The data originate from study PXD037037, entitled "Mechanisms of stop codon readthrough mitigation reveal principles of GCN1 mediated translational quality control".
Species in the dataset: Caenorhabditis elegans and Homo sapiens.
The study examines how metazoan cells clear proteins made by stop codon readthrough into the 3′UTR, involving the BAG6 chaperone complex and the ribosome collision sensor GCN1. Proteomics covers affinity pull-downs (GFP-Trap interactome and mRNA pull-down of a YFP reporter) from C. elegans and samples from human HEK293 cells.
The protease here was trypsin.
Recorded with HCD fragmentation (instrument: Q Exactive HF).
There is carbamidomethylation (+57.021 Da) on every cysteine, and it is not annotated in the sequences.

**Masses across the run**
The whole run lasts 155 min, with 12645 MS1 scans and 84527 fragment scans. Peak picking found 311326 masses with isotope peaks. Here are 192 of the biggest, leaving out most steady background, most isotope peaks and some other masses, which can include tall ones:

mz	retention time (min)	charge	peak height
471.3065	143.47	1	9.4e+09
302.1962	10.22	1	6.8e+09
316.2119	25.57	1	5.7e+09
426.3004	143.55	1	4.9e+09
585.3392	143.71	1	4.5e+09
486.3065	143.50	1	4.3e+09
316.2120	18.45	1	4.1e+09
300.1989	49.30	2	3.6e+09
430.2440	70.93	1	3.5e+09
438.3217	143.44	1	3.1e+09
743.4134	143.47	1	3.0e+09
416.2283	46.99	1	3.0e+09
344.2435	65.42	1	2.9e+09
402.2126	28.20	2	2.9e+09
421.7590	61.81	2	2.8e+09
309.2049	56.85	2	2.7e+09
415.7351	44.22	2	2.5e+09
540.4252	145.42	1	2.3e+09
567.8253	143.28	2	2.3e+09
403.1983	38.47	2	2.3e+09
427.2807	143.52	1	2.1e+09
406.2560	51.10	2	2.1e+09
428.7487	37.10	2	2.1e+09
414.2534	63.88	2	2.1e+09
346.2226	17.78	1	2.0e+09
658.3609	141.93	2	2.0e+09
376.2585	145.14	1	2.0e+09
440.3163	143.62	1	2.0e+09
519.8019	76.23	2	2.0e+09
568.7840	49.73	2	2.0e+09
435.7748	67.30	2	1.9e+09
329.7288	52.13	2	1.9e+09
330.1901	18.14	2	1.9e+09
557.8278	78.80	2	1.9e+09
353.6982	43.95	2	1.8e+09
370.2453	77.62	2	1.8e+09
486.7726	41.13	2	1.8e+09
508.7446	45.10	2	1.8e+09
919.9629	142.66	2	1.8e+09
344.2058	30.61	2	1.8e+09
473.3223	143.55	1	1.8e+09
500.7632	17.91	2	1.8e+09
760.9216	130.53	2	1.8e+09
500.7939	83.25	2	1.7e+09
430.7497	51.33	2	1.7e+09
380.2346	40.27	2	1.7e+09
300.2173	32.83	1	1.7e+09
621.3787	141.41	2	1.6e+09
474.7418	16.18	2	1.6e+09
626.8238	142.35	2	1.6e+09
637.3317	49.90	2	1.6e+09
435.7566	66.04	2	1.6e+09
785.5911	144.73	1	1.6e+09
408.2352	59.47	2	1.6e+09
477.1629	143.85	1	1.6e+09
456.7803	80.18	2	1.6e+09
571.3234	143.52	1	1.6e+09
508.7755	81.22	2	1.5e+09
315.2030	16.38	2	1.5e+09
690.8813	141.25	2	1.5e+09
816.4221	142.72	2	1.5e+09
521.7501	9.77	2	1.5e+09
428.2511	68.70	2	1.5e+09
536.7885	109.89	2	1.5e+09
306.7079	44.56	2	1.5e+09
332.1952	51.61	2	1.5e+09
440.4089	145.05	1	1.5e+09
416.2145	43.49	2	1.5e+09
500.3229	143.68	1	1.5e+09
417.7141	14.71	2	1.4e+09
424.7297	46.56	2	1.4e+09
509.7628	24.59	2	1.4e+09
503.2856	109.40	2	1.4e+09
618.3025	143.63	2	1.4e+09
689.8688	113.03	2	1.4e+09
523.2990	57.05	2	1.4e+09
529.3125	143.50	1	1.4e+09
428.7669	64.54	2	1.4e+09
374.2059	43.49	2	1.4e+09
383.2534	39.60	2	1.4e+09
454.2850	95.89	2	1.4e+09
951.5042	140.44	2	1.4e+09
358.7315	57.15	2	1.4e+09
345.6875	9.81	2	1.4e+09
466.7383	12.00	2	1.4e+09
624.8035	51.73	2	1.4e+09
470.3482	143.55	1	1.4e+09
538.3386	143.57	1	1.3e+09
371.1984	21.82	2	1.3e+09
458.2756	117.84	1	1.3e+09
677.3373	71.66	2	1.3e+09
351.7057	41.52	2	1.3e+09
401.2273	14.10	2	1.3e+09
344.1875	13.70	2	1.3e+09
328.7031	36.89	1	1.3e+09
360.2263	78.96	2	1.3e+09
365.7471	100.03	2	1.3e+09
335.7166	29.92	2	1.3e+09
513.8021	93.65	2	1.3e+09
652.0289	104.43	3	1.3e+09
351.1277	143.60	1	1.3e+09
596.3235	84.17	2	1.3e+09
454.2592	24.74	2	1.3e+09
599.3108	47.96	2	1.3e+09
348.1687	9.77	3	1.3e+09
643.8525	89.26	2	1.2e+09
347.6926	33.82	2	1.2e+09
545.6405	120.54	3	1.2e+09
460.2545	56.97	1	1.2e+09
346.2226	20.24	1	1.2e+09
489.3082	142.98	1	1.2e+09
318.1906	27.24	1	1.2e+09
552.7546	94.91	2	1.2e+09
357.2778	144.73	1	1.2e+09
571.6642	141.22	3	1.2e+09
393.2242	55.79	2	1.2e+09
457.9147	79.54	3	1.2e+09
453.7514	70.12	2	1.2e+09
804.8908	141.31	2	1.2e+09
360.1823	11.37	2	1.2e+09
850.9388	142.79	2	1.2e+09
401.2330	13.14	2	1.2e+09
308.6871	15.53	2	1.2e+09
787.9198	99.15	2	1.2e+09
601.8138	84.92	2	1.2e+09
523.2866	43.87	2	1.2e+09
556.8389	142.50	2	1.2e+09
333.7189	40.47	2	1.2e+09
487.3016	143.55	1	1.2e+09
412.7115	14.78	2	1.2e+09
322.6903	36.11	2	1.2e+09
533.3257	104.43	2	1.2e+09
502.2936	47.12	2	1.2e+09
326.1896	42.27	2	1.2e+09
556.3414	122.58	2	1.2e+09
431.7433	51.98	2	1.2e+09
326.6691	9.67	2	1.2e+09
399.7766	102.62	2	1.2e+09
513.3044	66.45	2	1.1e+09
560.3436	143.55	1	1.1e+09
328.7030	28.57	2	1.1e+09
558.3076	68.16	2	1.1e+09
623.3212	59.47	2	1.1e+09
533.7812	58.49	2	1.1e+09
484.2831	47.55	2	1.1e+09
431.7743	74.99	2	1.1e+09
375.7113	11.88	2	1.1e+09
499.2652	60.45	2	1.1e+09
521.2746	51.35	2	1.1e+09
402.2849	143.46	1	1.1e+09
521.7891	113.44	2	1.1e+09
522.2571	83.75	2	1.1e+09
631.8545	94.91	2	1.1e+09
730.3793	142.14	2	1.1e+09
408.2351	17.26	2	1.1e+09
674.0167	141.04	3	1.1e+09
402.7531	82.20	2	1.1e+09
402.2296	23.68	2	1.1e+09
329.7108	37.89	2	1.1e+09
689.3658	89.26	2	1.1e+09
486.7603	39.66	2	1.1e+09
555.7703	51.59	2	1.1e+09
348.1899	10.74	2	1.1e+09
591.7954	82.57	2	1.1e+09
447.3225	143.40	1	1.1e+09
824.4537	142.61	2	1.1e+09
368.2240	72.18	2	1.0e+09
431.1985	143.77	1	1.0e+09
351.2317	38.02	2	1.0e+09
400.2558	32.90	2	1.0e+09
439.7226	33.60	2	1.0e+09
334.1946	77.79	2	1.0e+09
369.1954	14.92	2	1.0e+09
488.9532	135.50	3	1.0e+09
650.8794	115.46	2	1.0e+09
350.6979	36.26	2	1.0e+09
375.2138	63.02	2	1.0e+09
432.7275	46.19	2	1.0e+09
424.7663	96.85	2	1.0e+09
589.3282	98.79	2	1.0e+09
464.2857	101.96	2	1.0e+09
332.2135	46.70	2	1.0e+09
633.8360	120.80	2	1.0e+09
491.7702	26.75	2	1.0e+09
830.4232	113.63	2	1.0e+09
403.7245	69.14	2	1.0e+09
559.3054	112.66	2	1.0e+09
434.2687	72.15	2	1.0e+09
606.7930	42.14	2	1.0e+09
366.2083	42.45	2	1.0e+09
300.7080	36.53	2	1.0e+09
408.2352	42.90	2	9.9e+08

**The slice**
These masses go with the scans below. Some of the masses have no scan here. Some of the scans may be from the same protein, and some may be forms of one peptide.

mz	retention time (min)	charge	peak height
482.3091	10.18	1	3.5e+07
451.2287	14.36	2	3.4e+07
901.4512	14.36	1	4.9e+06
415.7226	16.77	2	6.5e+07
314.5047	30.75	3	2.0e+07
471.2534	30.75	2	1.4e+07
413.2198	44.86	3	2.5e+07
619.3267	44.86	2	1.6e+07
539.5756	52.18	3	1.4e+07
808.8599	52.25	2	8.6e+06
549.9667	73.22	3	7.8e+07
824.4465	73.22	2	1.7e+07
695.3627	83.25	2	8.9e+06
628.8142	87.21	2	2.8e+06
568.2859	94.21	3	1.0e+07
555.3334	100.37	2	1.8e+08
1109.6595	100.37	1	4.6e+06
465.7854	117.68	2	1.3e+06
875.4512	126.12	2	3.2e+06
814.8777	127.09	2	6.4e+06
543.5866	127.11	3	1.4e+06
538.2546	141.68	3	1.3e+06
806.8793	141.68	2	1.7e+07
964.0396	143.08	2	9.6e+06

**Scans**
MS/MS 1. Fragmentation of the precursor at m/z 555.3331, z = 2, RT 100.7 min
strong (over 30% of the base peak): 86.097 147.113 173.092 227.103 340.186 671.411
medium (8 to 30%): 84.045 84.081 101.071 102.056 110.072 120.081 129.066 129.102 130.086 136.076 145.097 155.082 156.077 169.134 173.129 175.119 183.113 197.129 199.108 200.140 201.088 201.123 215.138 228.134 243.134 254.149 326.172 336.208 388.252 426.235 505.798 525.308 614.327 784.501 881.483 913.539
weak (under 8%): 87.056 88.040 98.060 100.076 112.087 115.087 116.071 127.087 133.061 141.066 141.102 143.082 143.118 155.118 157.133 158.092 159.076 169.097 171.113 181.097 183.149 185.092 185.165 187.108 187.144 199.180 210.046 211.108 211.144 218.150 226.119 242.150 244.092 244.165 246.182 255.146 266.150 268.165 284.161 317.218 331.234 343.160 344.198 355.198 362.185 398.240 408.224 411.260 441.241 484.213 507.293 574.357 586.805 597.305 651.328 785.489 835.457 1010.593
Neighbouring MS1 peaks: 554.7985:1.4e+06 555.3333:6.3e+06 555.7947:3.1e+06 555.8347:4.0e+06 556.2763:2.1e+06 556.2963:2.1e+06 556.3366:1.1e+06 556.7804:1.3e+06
Proposed peptides: {"VPELPSVAAVK": "very strong"}
Matched peaks: 84.045 (imm E-H2O) | 84.081 (imm K-NH3) | 86.097 (imm L/I) | 102.056 (imm E) | 129.102 (y1-H2O) | 130.086 (y1-NH3) | 147.113 (y1) | 169.134 (a2) | 197.129 (b2) | 242.150 (internal-VAA) | 244.165 (y5++) | 246.182 (y2) | 266.150 (internal-PSV-H2O) | 284.161 (internal-PSV) | 317.218 (y3) | 326.172 (b3) | 336.208 (y7++) | 340.186 (internal-PEL) | 355.198 (internal-PSVA) | 388.252 (y4) | 426.235 (internal-PSVAA) | 505.798 (y10++) | 574.357 (y6) | 671.411 (y7) | 784.501 (y8) | 913.539 (y9) | 1010.593 (y10)

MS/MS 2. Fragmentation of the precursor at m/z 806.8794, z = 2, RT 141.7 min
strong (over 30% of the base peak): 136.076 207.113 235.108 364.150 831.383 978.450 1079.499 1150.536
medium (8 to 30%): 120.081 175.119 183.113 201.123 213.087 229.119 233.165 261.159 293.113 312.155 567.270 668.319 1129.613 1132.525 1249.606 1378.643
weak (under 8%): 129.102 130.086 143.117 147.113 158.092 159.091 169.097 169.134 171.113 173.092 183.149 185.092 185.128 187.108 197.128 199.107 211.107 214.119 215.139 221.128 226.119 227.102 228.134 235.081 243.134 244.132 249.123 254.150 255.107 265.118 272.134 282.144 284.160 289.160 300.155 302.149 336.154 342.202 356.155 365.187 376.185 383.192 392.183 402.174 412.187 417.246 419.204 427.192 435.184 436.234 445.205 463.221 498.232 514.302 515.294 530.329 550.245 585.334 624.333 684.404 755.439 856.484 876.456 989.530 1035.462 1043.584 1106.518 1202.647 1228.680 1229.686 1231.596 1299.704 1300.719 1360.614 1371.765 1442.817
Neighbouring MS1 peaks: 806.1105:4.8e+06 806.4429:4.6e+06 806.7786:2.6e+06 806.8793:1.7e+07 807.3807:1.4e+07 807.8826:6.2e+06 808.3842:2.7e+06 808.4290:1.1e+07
Proposed peptides: {"AYEVATFYTMFNR": "very strong"}
Matched peaks: 120.081 (imm F) | 136.076 (imm Y) | 143.117 (internal-VA-CO) | 158.092 (y1-NH3) | 171.113 (internal-VA) | 173.092 (internal-AT) | 175.119 (y1) | 201.123 (internal-EV-CO) | 207.113 (a2) | 211.107 (internal-EV-H2O) | 221.128 (internal-TF-CO) | 229.119 (internal-EV) | 235.108 (b2) | 249.123 (internal-TF) | 265.118 (internal-YT) | 272.134 (y2-NH3) | 282.144 (internal-EVA-H2O) | 289.160 (y2) | 293.113 (internal-YE) | 300.155 (internal-EVA) | 336.154 (a3) | 364.150 (b3) | 392.183 (internal-YEV) | 412.187 (internal-TFY) | 419.204 (y3-NH3) | 436.234 (y3) | 445.205 (b4-H2O) | 463.221 (b4) | 550.245 (y4-NH3) | 567.270 (y4) | 668.319 (y5) | 831.383 (y6) | 978.450 (y7) | 1079.499 (y8) | 1132.525 (y9-H2O) | 1150.536 (y9) | 1231.596 (y10-H2O) | 1249.606 (y10) | 1378.643 (y11)

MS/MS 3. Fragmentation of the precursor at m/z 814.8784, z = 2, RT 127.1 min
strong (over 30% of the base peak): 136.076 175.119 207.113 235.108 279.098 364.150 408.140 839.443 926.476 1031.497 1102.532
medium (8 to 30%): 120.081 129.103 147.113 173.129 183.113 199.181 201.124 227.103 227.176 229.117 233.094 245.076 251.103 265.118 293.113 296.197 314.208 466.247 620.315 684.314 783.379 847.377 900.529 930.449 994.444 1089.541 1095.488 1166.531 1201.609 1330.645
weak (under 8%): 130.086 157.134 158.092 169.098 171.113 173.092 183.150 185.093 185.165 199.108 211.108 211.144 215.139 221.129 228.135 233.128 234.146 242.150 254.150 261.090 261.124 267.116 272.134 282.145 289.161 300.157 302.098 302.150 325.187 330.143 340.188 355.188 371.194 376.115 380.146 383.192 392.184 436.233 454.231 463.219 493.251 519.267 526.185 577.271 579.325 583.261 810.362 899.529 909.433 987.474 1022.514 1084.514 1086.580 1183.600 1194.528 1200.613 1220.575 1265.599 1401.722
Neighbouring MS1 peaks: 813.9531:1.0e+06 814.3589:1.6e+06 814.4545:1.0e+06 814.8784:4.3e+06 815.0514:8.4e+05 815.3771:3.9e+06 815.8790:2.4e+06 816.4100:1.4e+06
Against scan 2, the neutral mass is about 16.00 Da heavier. Recurring here: that scan's b2, b3, b4, y1, y2 and y3. Shifted by that mass: scan 2's y4 to 583.261, y5 to 684.314, y6 to 847.377, y7 to 994.444, y8 to 1095.488.
Proposed peptides: {"AYEVATFYTM(ox)FNR": "very strong"}
Matched peaks: 120.081 (imm F) | 136.076 (imm Y) | 158.092 (y1-NH3) | 175.119 (y1) | 207.113 (a2) | 235.108 (b2) | 272.134 (y2-NH3) | 282.145 (internal-EVA-H2O) | 289.161 (y2) | 300.157 (internal-EVA) | 364.150 (b3) | 392.184 (internal-YEV) | 436.233 (y3) | 463.219 (b4) | 519.267 (y4-CH4SO) | 583.261 (y4) | 620.315 (y5-CH4SO) | 684.314 (y5) | 783.379 (y6-CH4SO) | 847.377 (y6) | 930.449 (y7-CH4SO) | 994.444 (y7) | 1031.497 (y8-CH4SO) | 1095.488 (y8) | 1102.532 (y9-CH4SO) | 1166.531 (y9) | 1265.599 (y10) | 1330.645 (y11-CH4SO)

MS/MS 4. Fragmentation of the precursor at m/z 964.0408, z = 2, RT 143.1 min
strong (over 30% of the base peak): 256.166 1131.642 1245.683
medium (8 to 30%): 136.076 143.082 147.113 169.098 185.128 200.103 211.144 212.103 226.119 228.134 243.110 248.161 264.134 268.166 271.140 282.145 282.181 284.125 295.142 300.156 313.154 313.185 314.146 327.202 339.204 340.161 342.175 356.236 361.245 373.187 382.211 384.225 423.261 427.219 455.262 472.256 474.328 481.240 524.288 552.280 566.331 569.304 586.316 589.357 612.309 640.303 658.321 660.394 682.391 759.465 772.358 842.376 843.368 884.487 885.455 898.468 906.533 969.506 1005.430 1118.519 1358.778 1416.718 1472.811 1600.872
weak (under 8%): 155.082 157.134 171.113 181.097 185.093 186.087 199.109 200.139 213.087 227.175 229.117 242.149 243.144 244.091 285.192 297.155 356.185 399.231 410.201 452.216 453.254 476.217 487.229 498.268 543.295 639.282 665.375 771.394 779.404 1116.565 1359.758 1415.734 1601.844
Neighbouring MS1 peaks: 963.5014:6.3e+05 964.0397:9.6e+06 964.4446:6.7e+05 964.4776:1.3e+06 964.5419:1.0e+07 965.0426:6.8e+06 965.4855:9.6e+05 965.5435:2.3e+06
Proposed peptides: {"AALAGANLNPQFVADLLTK": "very strong"}
Matched peaks: 143.082 (b2) | 147.113 (y1) | 200.103 (internal-AGA) | 242.149 (internal-LAG) | 243.110 (internal-GAN) | 248.161 (y2) | 256.166 (b3) | 300.156 (internal-ADL) | 313.185 (internal-ALAG) | 314.146 (internal-AGAN) | 327.202 (b4) | 340.161 (internal-NPQ) | 361.245 (y3) | 373.187 (internal-PQF) | 384.225 (b5) | 455.262 (b6) | 472.256 (internal-PQFV) | 474.328 (y4) | 487.229 (internal-NPQF) | 543.295 (internal-PQFVA) | 552.280 (b7-NH3) | 566.331 (y10++) | 569.304 (b7) | 589.357 (y5) | 658.321 (internal-PQFVAD) | 660.394 (y6) | 682.391 (b8) | 759.465 (y7) | 779.404 (b9-NH3) | 884.487 (y17-NH3++) | 906.533 (y8) | 1131.642 (y10) | 1245.683 (y11) | 1358.778 (y12) | 1472.811 (y13) | 1600.872 (y15)
Likely also present: DPAGPEGFAYLIDQPTTFAPNTYYLK, 3+, precursor 963.81. Ions: 213.087 (b2) | 284.125 (b3) | 423.261 (y3) | 898.468 (y7) | 969.506 (y8) | 1005.430 (b10) | 1118.519 (b11)

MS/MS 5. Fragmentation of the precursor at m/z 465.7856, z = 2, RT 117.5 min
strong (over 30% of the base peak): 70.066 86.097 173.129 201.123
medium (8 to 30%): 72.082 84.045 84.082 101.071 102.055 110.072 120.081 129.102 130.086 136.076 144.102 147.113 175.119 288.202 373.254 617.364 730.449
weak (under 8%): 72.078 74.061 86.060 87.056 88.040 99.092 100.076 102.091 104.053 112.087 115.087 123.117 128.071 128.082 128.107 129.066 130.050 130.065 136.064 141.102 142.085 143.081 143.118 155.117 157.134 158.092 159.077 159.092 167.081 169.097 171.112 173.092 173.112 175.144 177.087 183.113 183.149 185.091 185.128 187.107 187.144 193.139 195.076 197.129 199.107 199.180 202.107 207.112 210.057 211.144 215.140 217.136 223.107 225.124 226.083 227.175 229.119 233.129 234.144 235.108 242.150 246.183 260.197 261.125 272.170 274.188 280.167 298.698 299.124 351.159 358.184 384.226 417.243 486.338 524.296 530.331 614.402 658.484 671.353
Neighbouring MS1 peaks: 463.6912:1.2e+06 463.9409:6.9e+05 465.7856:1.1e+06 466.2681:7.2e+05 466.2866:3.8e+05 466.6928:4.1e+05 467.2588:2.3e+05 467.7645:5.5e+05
Proposed peptides: {"SLLSIELR": "very strong"}
Matched peaks: 84.045 (imm E-H2O) | 86.097 (imm L/I) | 102.055 (imm E) | 112.087 (imm R-NH3) | 158.092 (y1-NH3) | 173.129 (a2) | 175.119 (y1) | 183.113 (b2-H2O) | 201.123 (b2) | 288.202 (y2) | 417.243 (y3) | 530.331 (y4) | 617.364 (y5) | 730.449 (y6)

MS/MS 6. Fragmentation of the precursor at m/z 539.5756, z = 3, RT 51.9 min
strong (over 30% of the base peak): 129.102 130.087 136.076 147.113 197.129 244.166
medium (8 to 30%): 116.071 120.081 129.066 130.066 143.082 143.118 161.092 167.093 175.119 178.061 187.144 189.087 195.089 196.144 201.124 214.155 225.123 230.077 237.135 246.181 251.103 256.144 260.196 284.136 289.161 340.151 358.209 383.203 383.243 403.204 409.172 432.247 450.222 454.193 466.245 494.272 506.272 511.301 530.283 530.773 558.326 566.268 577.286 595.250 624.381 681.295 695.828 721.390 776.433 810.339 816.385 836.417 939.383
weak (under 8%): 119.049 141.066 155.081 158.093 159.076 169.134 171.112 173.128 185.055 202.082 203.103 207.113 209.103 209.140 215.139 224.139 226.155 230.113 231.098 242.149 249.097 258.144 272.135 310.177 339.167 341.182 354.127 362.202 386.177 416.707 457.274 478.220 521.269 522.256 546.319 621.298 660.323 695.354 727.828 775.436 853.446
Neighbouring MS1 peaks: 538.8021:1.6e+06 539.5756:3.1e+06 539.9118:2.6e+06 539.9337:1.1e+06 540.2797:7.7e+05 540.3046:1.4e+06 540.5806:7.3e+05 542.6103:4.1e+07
Proposed peptides: {"GHPWVTEEDYNNR": "very strong"}
Matched peaks: 136.076 (imm Y) | 158.093 (y1-NH3) | 167.093 (a2) | 175.119 (y1) | 195.089 (b2) | 272.135 (y2-NH3) | 289.161 (y2) | 386.177 (y3-NH3) | 403.204 (y3) | 450.222 (a4) | 478.220 (b4) | 566.268 (y4) | 577.286 (b5) | 660.323 (b6-H2O) | 681.295 (y5) | 810.339 (y6) | 939.383 (y7)

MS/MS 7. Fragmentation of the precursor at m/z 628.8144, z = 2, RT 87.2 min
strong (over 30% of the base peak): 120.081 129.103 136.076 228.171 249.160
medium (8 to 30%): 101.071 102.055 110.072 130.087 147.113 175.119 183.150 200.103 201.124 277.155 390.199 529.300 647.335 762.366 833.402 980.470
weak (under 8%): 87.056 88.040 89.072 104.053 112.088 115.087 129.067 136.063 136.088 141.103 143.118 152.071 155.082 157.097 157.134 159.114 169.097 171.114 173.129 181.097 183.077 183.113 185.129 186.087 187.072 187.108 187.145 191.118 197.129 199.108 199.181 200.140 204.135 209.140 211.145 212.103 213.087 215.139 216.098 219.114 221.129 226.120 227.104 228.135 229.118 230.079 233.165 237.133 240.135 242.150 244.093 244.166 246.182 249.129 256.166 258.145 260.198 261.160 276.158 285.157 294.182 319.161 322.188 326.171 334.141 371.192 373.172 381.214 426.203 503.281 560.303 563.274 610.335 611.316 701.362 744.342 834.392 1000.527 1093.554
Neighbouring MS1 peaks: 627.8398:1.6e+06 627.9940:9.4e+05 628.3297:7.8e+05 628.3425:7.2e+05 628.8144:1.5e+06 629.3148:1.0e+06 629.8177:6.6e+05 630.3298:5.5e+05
Proposed peptides: {"YLFADSGINEK": "very strong"}
Matched peaks: 87.056 (imm N) | 88.040 (imm D) | 102.055 (imm E) | 120.081 (imm F) | 129.103 (y1-H2O) | 130.087 (y1-NH3) | 136.076 (imm Y) | 143.118 (internal-GI-CO) | 147.113 (y1) | 171.114 (internal-GI) | 187.072 (internal-AD) | 191.118 (internal-FA-CO) | 200.140 (internal-IN-CO) | 216.098 (internal-NE-CO) | 219.114 (internal-FA) | 228.135 (internal-IN) | 233.165 (internal-LF-CO) | 244.093 (internal-NE) | 249.160 (a2) | 258.145 (y2-H2O) | 261.160 (internal-LF) | 276.158 (y2) | 277.155 (b2) | 285.157 (internal-GIN) | 334.141 (internal-FAD) | 373.172 (y3-NH3) | 390.199 (y3) | 503.281 (y4) | 560.303 (y5) | 647.335 (y6) | 762.366 (y7) | 833.402 (y8) | 980.470 (y9) | 1093.554 (y10)

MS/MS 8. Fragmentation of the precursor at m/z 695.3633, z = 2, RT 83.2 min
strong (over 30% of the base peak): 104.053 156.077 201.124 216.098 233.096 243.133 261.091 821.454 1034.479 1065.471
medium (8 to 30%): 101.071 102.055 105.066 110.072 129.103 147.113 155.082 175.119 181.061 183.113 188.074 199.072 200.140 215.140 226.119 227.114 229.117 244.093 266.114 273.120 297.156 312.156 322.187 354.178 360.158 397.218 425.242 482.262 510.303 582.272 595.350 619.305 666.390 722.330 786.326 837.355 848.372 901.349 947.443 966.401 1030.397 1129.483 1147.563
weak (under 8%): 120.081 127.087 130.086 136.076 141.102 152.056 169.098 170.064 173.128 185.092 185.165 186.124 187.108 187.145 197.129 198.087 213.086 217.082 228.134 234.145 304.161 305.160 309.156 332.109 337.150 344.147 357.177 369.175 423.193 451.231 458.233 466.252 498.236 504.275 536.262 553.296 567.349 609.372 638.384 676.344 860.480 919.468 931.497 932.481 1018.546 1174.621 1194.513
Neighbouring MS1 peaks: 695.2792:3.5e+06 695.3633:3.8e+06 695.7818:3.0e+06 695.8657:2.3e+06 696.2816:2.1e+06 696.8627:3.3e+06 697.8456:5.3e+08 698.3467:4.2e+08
Proposed peptides: {"SQGPAQPDVIGIAH": "very strong"}
Matched peaks: 101.071 (imm Q) | 110.072 (imm H) | 156.077 (y1) | 198.087 (b2-H2O) | 199.072 (b2-NH3) | 216.098 (b2) | 227.114 (y2) | 273.120 (b3) | 322.187 (y3-H2O) | 397.218 (y4) | 466.252 (y9-H2O++) | 510.303 (y5) | 609.372 (y6) | 821.454 (y8) | 931.497 (y9-H2O) | 932.481 (y9-NH3) | 1174.621 (y12)

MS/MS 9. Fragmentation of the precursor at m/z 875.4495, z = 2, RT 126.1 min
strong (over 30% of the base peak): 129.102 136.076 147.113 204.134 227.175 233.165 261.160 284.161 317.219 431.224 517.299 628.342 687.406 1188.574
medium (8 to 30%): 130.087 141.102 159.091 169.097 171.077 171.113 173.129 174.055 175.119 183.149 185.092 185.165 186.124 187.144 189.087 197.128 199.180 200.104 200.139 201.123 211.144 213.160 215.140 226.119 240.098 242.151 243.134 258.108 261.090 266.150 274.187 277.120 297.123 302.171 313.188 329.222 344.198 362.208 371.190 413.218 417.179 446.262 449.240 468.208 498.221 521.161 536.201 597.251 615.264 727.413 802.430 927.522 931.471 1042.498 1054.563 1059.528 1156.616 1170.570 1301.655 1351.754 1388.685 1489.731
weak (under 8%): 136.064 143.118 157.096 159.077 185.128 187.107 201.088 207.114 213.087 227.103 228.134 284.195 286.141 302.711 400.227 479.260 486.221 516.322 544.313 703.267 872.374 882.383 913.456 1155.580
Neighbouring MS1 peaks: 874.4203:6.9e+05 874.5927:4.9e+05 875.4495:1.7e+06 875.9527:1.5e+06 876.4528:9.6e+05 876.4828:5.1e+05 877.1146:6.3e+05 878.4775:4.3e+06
Proposed peptides: {"FLTSIEQEDGIAEIGK": "very strong"}
Matched peaks: 129.102 (y1-H2O) | 130.087 (y1-NH3) | 143.118 (internal-GI-CO) | 147.113 (y1) | 171.077 (internal-TS-H2O) | 171.113 (internal-GI) | 173.129 (internal-SI-CO) | 185.128 (internal-IA) | 186.124 (y2-H2O) | 187.107 (y2-NH3) | 187.144 (internal-LT-CO) | 189.087 (internal-TS) | 197.128 (internal-LT-H2O) | 201.088 (internal-AE) | 201.123 (internal-SI) | 204.134 (y2) | 215.140 (internal-LT) | 233.165 (a2) | 240.098 (internal-EQ-H2O) | 242.151 (internal-GIA) | 243.134 (internal-IE) | 258.108 (internal-EQ) | 261.160 (b2) | 284.161 (internal-LTS-H2O) | 286.141 (internal-DGI) | 302.171 (internal-LTS) | 317.219 (y3) | 344.198 (b3-H2O) | 362.208 (b3) | 371.190 (internal-IEQ) | 431.224 (b4-H2O) | 446.262 (y4) | 449.240 (b4) | 517.299 (y5) | 544.313 (b5-H2O) | 687.406 (y7) | 802.430 (y8) | 913.456 (y9-H2O) | 931.471 (y9) | 1042.498 (y10-NH3) | 1059.528 (y10) | 1170.570 (y11-H2O) | 1188.574 (y11) | 1301.655 (y12) | 1388.685 (y13) | 1489.731 (y14)

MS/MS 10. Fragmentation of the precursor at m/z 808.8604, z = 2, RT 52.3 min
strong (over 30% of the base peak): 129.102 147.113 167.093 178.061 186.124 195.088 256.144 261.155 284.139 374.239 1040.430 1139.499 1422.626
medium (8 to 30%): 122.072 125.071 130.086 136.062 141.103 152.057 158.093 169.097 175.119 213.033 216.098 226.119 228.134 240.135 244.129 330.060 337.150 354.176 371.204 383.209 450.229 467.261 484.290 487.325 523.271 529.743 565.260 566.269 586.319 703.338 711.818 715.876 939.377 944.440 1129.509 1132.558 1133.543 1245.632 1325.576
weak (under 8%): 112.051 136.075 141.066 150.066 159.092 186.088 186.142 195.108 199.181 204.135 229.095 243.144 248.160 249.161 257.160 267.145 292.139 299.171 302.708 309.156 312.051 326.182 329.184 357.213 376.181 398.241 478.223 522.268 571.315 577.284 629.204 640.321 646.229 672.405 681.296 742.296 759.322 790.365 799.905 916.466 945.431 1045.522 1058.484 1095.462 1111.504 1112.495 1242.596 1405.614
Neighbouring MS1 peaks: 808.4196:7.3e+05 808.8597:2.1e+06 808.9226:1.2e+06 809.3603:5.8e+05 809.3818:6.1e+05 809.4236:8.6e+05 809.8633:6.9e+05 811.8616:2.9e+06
Same neutral mass as scan 6, in a different charge state and at about the same time. Shared peaks include that scan's b2, b4, b5, y1, y4, y5 and y7.
Proposed peptides: {"GHPWVTEEDYNNR": "very strong"}
Matched peaks: 136.075 (imm Y) | 158.093 (y1-NH3) | 159.092 (imm W) | 167.093 (a2) | 175.119 (y1) | 195.088 (b2) | 292.139 (b3) | 383.209 (internal-PWV) | 450.229 (a4) | 478.223 (b4) | 566.269 (y4) | 577.284 (b5) | 681.296 (y5) | 711.818 (y11++) | 939.377 (y7) | 1040.430 (y8) | 1139.499 (y9) | 1325.576 (y10) | 1405.614 (y11-NH3) | 1422.626 (y11)

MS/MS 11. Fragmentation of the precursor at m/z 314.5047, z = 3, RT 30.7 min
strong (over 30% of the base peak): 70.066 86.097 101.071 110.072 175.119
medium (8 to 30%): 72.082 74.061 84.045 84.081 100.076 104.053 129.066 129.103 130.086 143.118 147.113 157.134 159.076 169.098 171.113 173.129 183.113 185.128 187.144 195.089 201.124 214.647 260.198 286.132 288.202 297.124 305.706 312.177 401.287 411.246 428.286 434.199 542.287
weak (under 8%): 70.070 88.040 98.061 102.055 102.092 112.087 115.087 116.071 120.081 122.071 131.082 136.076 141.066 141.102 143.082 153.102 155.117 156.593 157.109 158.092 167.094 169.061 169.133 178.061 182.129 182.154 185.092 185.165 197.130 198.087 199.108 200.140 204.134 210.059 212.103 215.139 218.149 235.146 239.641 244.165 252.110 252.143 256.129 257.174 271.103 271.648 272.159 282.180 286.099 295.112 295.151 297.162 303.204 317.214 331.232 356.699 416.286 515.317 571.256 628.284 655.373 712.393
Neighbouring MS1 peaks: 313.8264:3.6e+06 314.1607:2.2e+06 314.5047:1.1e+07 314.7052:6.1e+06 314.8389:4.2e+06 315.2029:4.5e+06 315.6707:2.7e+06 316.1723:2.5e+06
Proposed peptides: {"GATGLMVHR": "very strong"}
Matched peaks: 72.082 (imm V) | 74.061 (imm T) | 86.097 (imm L/I) | 101.071 (a2) | 104.053 (imm M) | 110.072 (imm H) | 112.087 (imm R-NH3) | 129.066 (b2) | 156.593 (y2++) | 157.109 (y1-H2O) | 158.092 (y1-NH3) | 175.119 (y1) | 212.103 (b3-H2O) | 271.648 (y4++) | 272.159 (internal-TGL) | 295.151 (y2-NH3) | 312.177 (y2) | 356.699 (y6++) | 411.246 (y3) | 542.287 (y4) | 655.373 (y5) | 712.393 (y6)

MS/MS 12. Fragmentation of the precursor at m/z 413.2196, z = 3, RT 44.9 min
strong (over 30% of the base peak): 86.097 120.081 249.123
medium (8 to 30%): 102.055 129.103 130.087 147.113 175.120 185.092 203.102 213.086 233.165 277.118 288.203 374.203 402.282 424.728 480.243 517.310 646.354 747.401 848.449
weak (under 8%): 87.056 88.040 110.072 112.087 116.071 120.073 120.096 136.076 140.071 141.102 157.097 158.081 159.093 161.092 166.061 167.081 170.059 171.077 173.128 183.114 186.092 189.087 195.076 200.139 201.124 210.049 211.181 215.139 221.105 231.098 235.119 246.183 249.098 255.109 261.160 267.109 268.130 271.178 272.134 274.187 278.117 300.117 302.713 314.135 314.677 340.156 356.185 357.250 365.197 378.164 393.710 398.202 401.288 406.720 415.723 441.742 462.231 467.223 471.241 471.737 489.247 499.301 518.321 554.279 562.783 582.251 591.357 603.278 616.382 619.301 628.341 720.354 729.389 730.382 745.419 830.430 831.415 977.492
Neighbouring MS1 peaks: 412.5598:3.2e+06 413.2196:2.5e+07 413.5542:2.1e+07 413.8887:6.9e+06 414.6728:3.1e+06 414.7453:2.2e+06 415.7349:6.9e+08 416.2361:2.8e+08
Proposed peptides: {"LFETTEDRVK": "very strong"}
Matched peaks: 86.097 (imm L/I) | 88.040 (imm D) | 102.055 (imm E) | 112.087 (imm R-NH3) | 120.081 (imm F) | 129.103 (y1-H2O) | 130.087 (y1-NH3) | 147.113 (y1) | 185.092 (internal-TT-H2O) | 203.102 (internal-TT) | 213.086 (internal-ET-H2O) | 231.098 (internal-ET) | 233.165 (a2) | 246.183 (y2) | 249.123 (internal-FE-CO) | 261.160 (b2) | 272.134 (internal-DR) | 277.118 (internal-FE) | 314.677 (y5-H2O++) | 365.197 (y6-H2O++) | 374.203 (y6++) | 378.164 (internal-FET) | 402.282 (y3) | 415.723 (y7-H2O++) | 424.728 (y7++) | 480.243 (y8-H2O++) | 489.247 (y8++) | 499.301 (y4-H2O) | 517.310 (y4) | 562.783 (y9++) | 628.341 (y5-H2O) | 646.354 (y5) | 729.389 (y6-H2O) | 747.401 (y6) | 831.415 (y7-NH3) | 848.449 (y7) | 977.492 (y8)

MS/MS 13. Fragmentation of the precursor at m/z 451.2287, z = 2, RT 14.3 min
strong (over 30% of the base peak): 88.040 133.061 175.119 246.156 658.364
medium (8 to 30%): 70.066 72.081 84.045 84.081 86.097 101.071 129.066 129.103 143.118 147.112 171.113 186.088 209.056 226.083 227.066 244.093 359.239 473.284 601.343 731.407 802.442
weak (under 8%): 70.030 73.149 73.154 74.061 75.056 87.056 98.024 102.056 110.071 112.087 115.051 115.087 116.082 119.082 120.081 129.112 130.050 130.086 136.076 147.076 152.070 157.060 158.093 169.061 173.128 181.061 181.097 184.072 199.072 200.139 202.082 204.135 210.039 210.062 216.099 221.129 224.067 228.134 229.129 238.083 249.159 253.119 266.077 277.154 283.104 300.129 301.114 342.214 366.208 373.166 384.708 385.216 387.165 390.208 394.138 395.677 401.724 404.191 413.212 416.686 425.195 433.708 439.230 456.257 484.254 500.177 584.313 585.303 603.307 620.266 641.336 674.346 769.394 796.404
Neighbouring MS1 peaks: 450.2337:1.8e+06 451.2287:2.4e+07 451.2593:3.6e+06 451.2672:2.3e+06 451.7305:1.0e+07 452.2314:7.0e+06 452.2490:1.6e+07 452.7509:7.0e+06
Proposed peptides: {"DQGQNLAR": "very strong"}
Matched peaks: 84.045 (imm Q-NH3) | 86.097 (imm L/I) | 87.056 (imm N) | 88.040 (a1) | 101.071 (imm Q) | 112.087 (imm R-NH3) | 129.112 (imm R) | 158.093 (y1-NH3) | 175.119 (y1) | 186.088 (internal-QG) | 200.139 (internal-NL-CO) | 216.099 (a2) | 226.083 (b2-H2O) | 227.066 (b2-NH3) | 228.134 (internal-NL) | 229.129 (y2-NH3) | 244.093 (b2) | 246.156 (y2) | 283.104 (b3-H2O) | 300.129 (internal-GQN) | 301.114 (b3) | 342.214 (y3-NH3) | 359.239 (y3) | 413.212 (internal-GQNL) | 456.257 (y4-NH3) | 473.284 (y4) | 584.313 (y5-NH3) | 601.343 (y5) | 641.336 (y6-NH3) | 658.364 (y6) | 769.394 (y7-NH3)

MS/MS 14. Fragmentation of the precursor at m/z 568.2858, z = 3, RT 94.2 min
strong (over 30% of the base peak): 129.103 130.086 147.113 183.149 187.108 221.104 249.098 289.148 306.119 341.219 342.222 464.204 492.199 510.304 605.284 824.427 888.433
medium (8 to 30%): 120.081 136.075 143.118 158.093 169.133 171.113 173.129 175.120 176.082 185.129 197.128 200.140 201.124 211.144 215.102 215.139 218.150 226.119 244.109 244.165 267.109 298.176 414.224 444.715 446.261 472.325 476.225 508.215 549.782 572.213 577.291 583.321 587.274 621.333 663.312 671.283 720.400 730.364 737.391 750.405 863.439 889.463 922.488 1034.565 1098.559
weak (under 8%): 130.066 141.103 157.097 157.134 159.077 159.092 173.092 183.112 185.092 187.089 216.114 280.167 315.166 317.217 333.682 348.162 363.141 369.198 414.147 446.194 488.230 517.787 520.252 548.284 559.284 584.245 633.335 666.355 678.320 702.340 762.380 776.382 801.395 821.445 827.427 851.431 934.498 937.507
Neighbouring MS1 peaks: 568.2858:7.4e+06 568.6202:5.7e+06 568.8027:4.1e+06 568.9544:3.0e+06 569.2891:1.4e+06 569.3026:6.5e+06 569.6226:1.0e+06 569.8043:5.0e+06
Proposed peptides: {"(pyro)-QHGWLPISAM(ox)HEVAK": "very strong"}
Matched peaks: 129.103 (y1-H2O) | 130.086 (y1-NH3) | 147.113 (y1) | 159.092 (imm W) | 200.140 (y2-H2O) | 201.124 (y2-NH3) | 218.150 (y2) | 221.104 (a2) | 249.098 (b2) | 280.167 (internal-PIS-H2O) | 298.176 (internal-PIS) | 306.119 (b3) | 317.217 (y3) | 414.147 (internal-M(ox)HE) | 444.715 (y8++) | 446.261 (y4) | 464.204 (a4) | 492.199 (b4) | 510.304 (internal-WLPI) | 517.787 (y10-CH4SO++) | 549.782 (y10++) | 577.291 (a5) | 583.321 (y5) | 587.274 (b5-H2O) | 605.284 (b5) | 666.355 (y6-CH4SO) | 702.340 (b6) | 730.364 (y6) | 737.391 (y7-CH4SO) | 801.395 (y7) | 824.427 (y8-CH4SO) | 888.433 (y8) | 937.507 (y9-CH4SO) | 1034.565 (y10-CH4SO) | 1098.559 (y10)

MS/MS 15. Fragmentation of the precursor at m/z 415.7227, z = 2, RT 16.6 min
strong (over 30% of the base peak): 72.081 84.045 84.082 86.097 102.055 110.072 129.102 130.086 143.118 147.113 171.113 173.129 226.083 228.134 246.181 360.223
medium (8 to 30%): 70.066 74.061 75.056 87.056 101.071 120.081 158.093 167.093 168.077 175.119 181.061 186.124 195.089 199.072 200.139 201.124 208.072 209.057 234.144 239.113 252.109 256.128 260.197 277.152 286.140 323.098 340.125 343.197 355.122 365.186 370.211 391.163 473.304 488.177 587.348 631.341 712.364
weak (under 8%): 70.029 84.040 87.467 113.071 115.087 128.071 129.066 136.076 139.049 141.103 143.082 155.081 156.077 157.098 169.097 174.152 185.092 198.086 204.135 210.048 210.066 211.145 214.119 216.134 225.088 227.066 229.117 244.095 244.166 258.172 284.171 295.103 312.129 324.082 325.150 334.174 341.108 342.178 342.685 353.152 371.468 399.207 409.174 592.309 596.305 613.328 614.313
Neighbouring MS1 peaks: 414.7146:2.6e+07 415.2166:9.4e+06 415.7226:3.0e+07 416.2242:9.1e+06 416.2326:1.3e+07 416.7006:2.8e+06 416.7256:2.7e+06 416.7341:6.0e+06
Proposed peptides: {"ENNLNVK": "strong"}
Matched peaks: 72.081 (imm V) | 84.045 (imm E-H2O) | 84.082 (imm K-NH3) | 86.097 (imm L/I) | 87.056 (imm N) | 102.055 (a1) | 129.102 (y1-H2O) | 130.086 (y1-NH3) | 147.113 (y1) | 226.083 (b2-H2O) | 227.066 (b2-NH3) | 244.095 (b2) | 246.181 (y2) | 340.125 (b3-H2O) | 341.108 (b3-NH3) | 342.178 (internal-NNL) | 342.685 (y6-NH3++) | 343.197 (y3-NH3) | 360.223 (y3) | 473.304 (y4) | 587.348 (y5)

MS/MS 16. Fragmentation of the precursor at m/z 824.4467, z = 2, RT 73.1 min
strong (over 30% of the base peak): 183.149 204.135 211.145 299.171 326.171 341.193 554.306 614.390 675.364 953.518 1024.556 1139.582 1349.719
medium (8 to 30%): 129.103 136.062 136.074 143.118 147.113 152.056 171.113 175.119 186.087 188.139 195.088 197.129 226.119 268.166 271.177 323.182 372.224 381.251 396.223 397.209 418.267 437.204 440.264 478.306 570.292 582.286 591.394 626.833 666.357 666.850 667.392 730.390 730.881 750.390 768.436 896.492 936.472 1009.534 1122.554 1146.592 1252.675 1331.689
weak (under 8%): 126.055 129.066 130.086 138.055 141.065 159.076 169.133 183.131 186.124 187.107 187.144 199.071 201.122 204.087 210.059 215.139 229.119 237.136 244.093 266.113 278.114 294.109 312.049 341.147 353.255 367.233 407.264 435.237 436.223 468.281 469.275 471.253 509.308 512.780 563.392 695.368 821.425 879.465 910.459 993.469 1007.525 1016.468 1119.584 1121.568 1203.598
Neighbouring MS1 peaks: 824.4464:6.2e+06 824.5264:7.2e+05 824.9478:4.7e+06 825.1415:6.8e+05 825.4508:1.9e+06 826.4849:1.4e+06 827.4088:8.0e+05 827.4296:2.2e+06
Proposed peptides: {"LGQPLDAGQTLNVHGK": "very strong"}
Matched peaks: 129.066 (internal-AG) | 129.103 (y1-H2O) | 130.086 (y1-NH3) | 143.118 (a2) | 147.113 (y1) | 171.113 (b2) | 183.149 (internal-PL-CO) | 186.087 (internal-GQ) | 186.124 (y2-H2O) | 187.107 (y2-NH3) | 187.144 (internal-TL-CO) | 195.088 (internal-HG) | 197.129 (internal-TL-H2O) | 201.122 (internal-LD-CO) | 204.135 (y2) | 211.145 (internal-PL) | 215.139 (internal-TL) | 226.119 (internal-QP) | 229.119 (internal-LD) | 237.136 (internal-VH) | 244.093 (internal-DAG) | 271.177 (a3) | 299.171 (b3) | 323.182 (y3-H2O) | 326.171 (internal-PLD) | 341.193 (y3) | 396.223 (b4) | 397.209 (internal-PLDA) | 440.264 (y4) | 509.308 (b5) | 512.780 (y10++) | 554.306 (y5) | 570.292 (y11++) | 582.286 (internal-PLDAGQ) | 626.833 (y12++) | 666.357 (y13-H2O++) | 666.850 (y13-NH3++) | 667.392 (y6) | 675.364 (y13++) | 695.368 (b7) | 730.390 (y14-H2O++) | 730.881 (y14-NH3++) | 768.436 (y7) | 879.465 (y8-NH3) | 896.492 (y8) | 953.518 (y9) | 1007.525 (y10-NH3) | 1024.556 (y10) | 1121.568 (y11-H2O) | 1122.554 (y11-NH3) | 1139.582 (y11) | 1252.675 (y12) | 1349.719 (y13)

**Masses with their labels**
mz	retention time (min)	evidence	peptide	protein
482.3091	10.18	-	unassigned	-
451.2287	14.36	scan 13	DQGQNLAR	rap-1
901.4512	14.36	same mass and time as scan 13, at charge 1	DQGQNLAR	rap-1
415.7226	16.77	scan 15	ENNLNVK	nduv-2
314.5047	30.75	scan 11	GATGLMVHR	nduv-2
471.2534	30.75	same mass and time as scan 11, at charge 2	GATGLMVHR	nduv-2
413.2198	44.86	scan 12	LFETTEDRVK	fat-2
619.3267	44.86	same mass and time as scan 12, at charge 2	LFETTEDRVK	fat-2
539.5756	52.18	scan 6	GHPWVTEEDYNNR	fat-2
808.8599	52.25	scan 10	GHPWVTEEDYNNR	fat-2
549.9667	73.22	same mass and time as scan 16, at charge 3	LGQPLDAGQTLNVHGK	lec-4
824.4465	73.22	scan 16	LGQPLDAGQTLNVHGK	lec-4
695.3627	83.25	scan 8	SQGPAQPDVIGIAH	sams-4
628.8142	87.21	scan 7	YLFADSGINEK	toe-1
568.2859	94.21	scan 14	(pyro)-QHGWLPISAM(ox)HEVAK	nduv-2
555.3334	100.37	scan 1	VPELPSVAAVK	fat-2
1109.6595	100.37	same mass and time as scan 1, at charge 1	VPELPSVAAVK	fat-2
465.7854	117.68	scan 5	SLLSIELR	toe-1
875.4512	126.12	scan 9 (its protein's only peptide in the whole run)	FLTSIEQEDGIAEIGK	C26F1.3 (rests on one peptide)
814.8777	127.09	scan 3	AYEVATFYTM(ox)FNR	nduv-2
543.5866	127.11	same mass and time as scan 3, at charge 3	AYEVATFYTM(ox)FNR	nduv-2
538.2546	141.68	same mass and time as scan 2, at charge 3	AYEVATFYTMFNR	nduv-2
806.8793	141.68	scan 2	AYEVATFYTMFNR	nduv-2
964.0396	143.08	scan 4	AALAGANLNPQFVADLLTK	toe-1

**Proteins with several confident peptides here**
- Scans 1, 6, 10 and 12: 3 peptides of Delta(12) fatty acid desaturase fat-2 (fat-2, G5EGA5). These scans cover residues 19-29, 144-156 and 195-204 of its 376 residues.
- Scans 2, 3, 11, 14 and 15: 4 peptides of Probable NADH dehydrogenase [ubiquinone] flavoprotein 2, mitochondrial (nduv-2, Q20719). These scans cover residues 23-31, 35-41, 78-92 and 101-113 of its 239 residues.
- Scans 4, 5 and 7: 3 peptides of HEAT repeat-containing protein 1 homolog (toe-1, Q23495). These scans cover residues 578-596, 1057-1067 and 1302-1309 of its 1650 residues.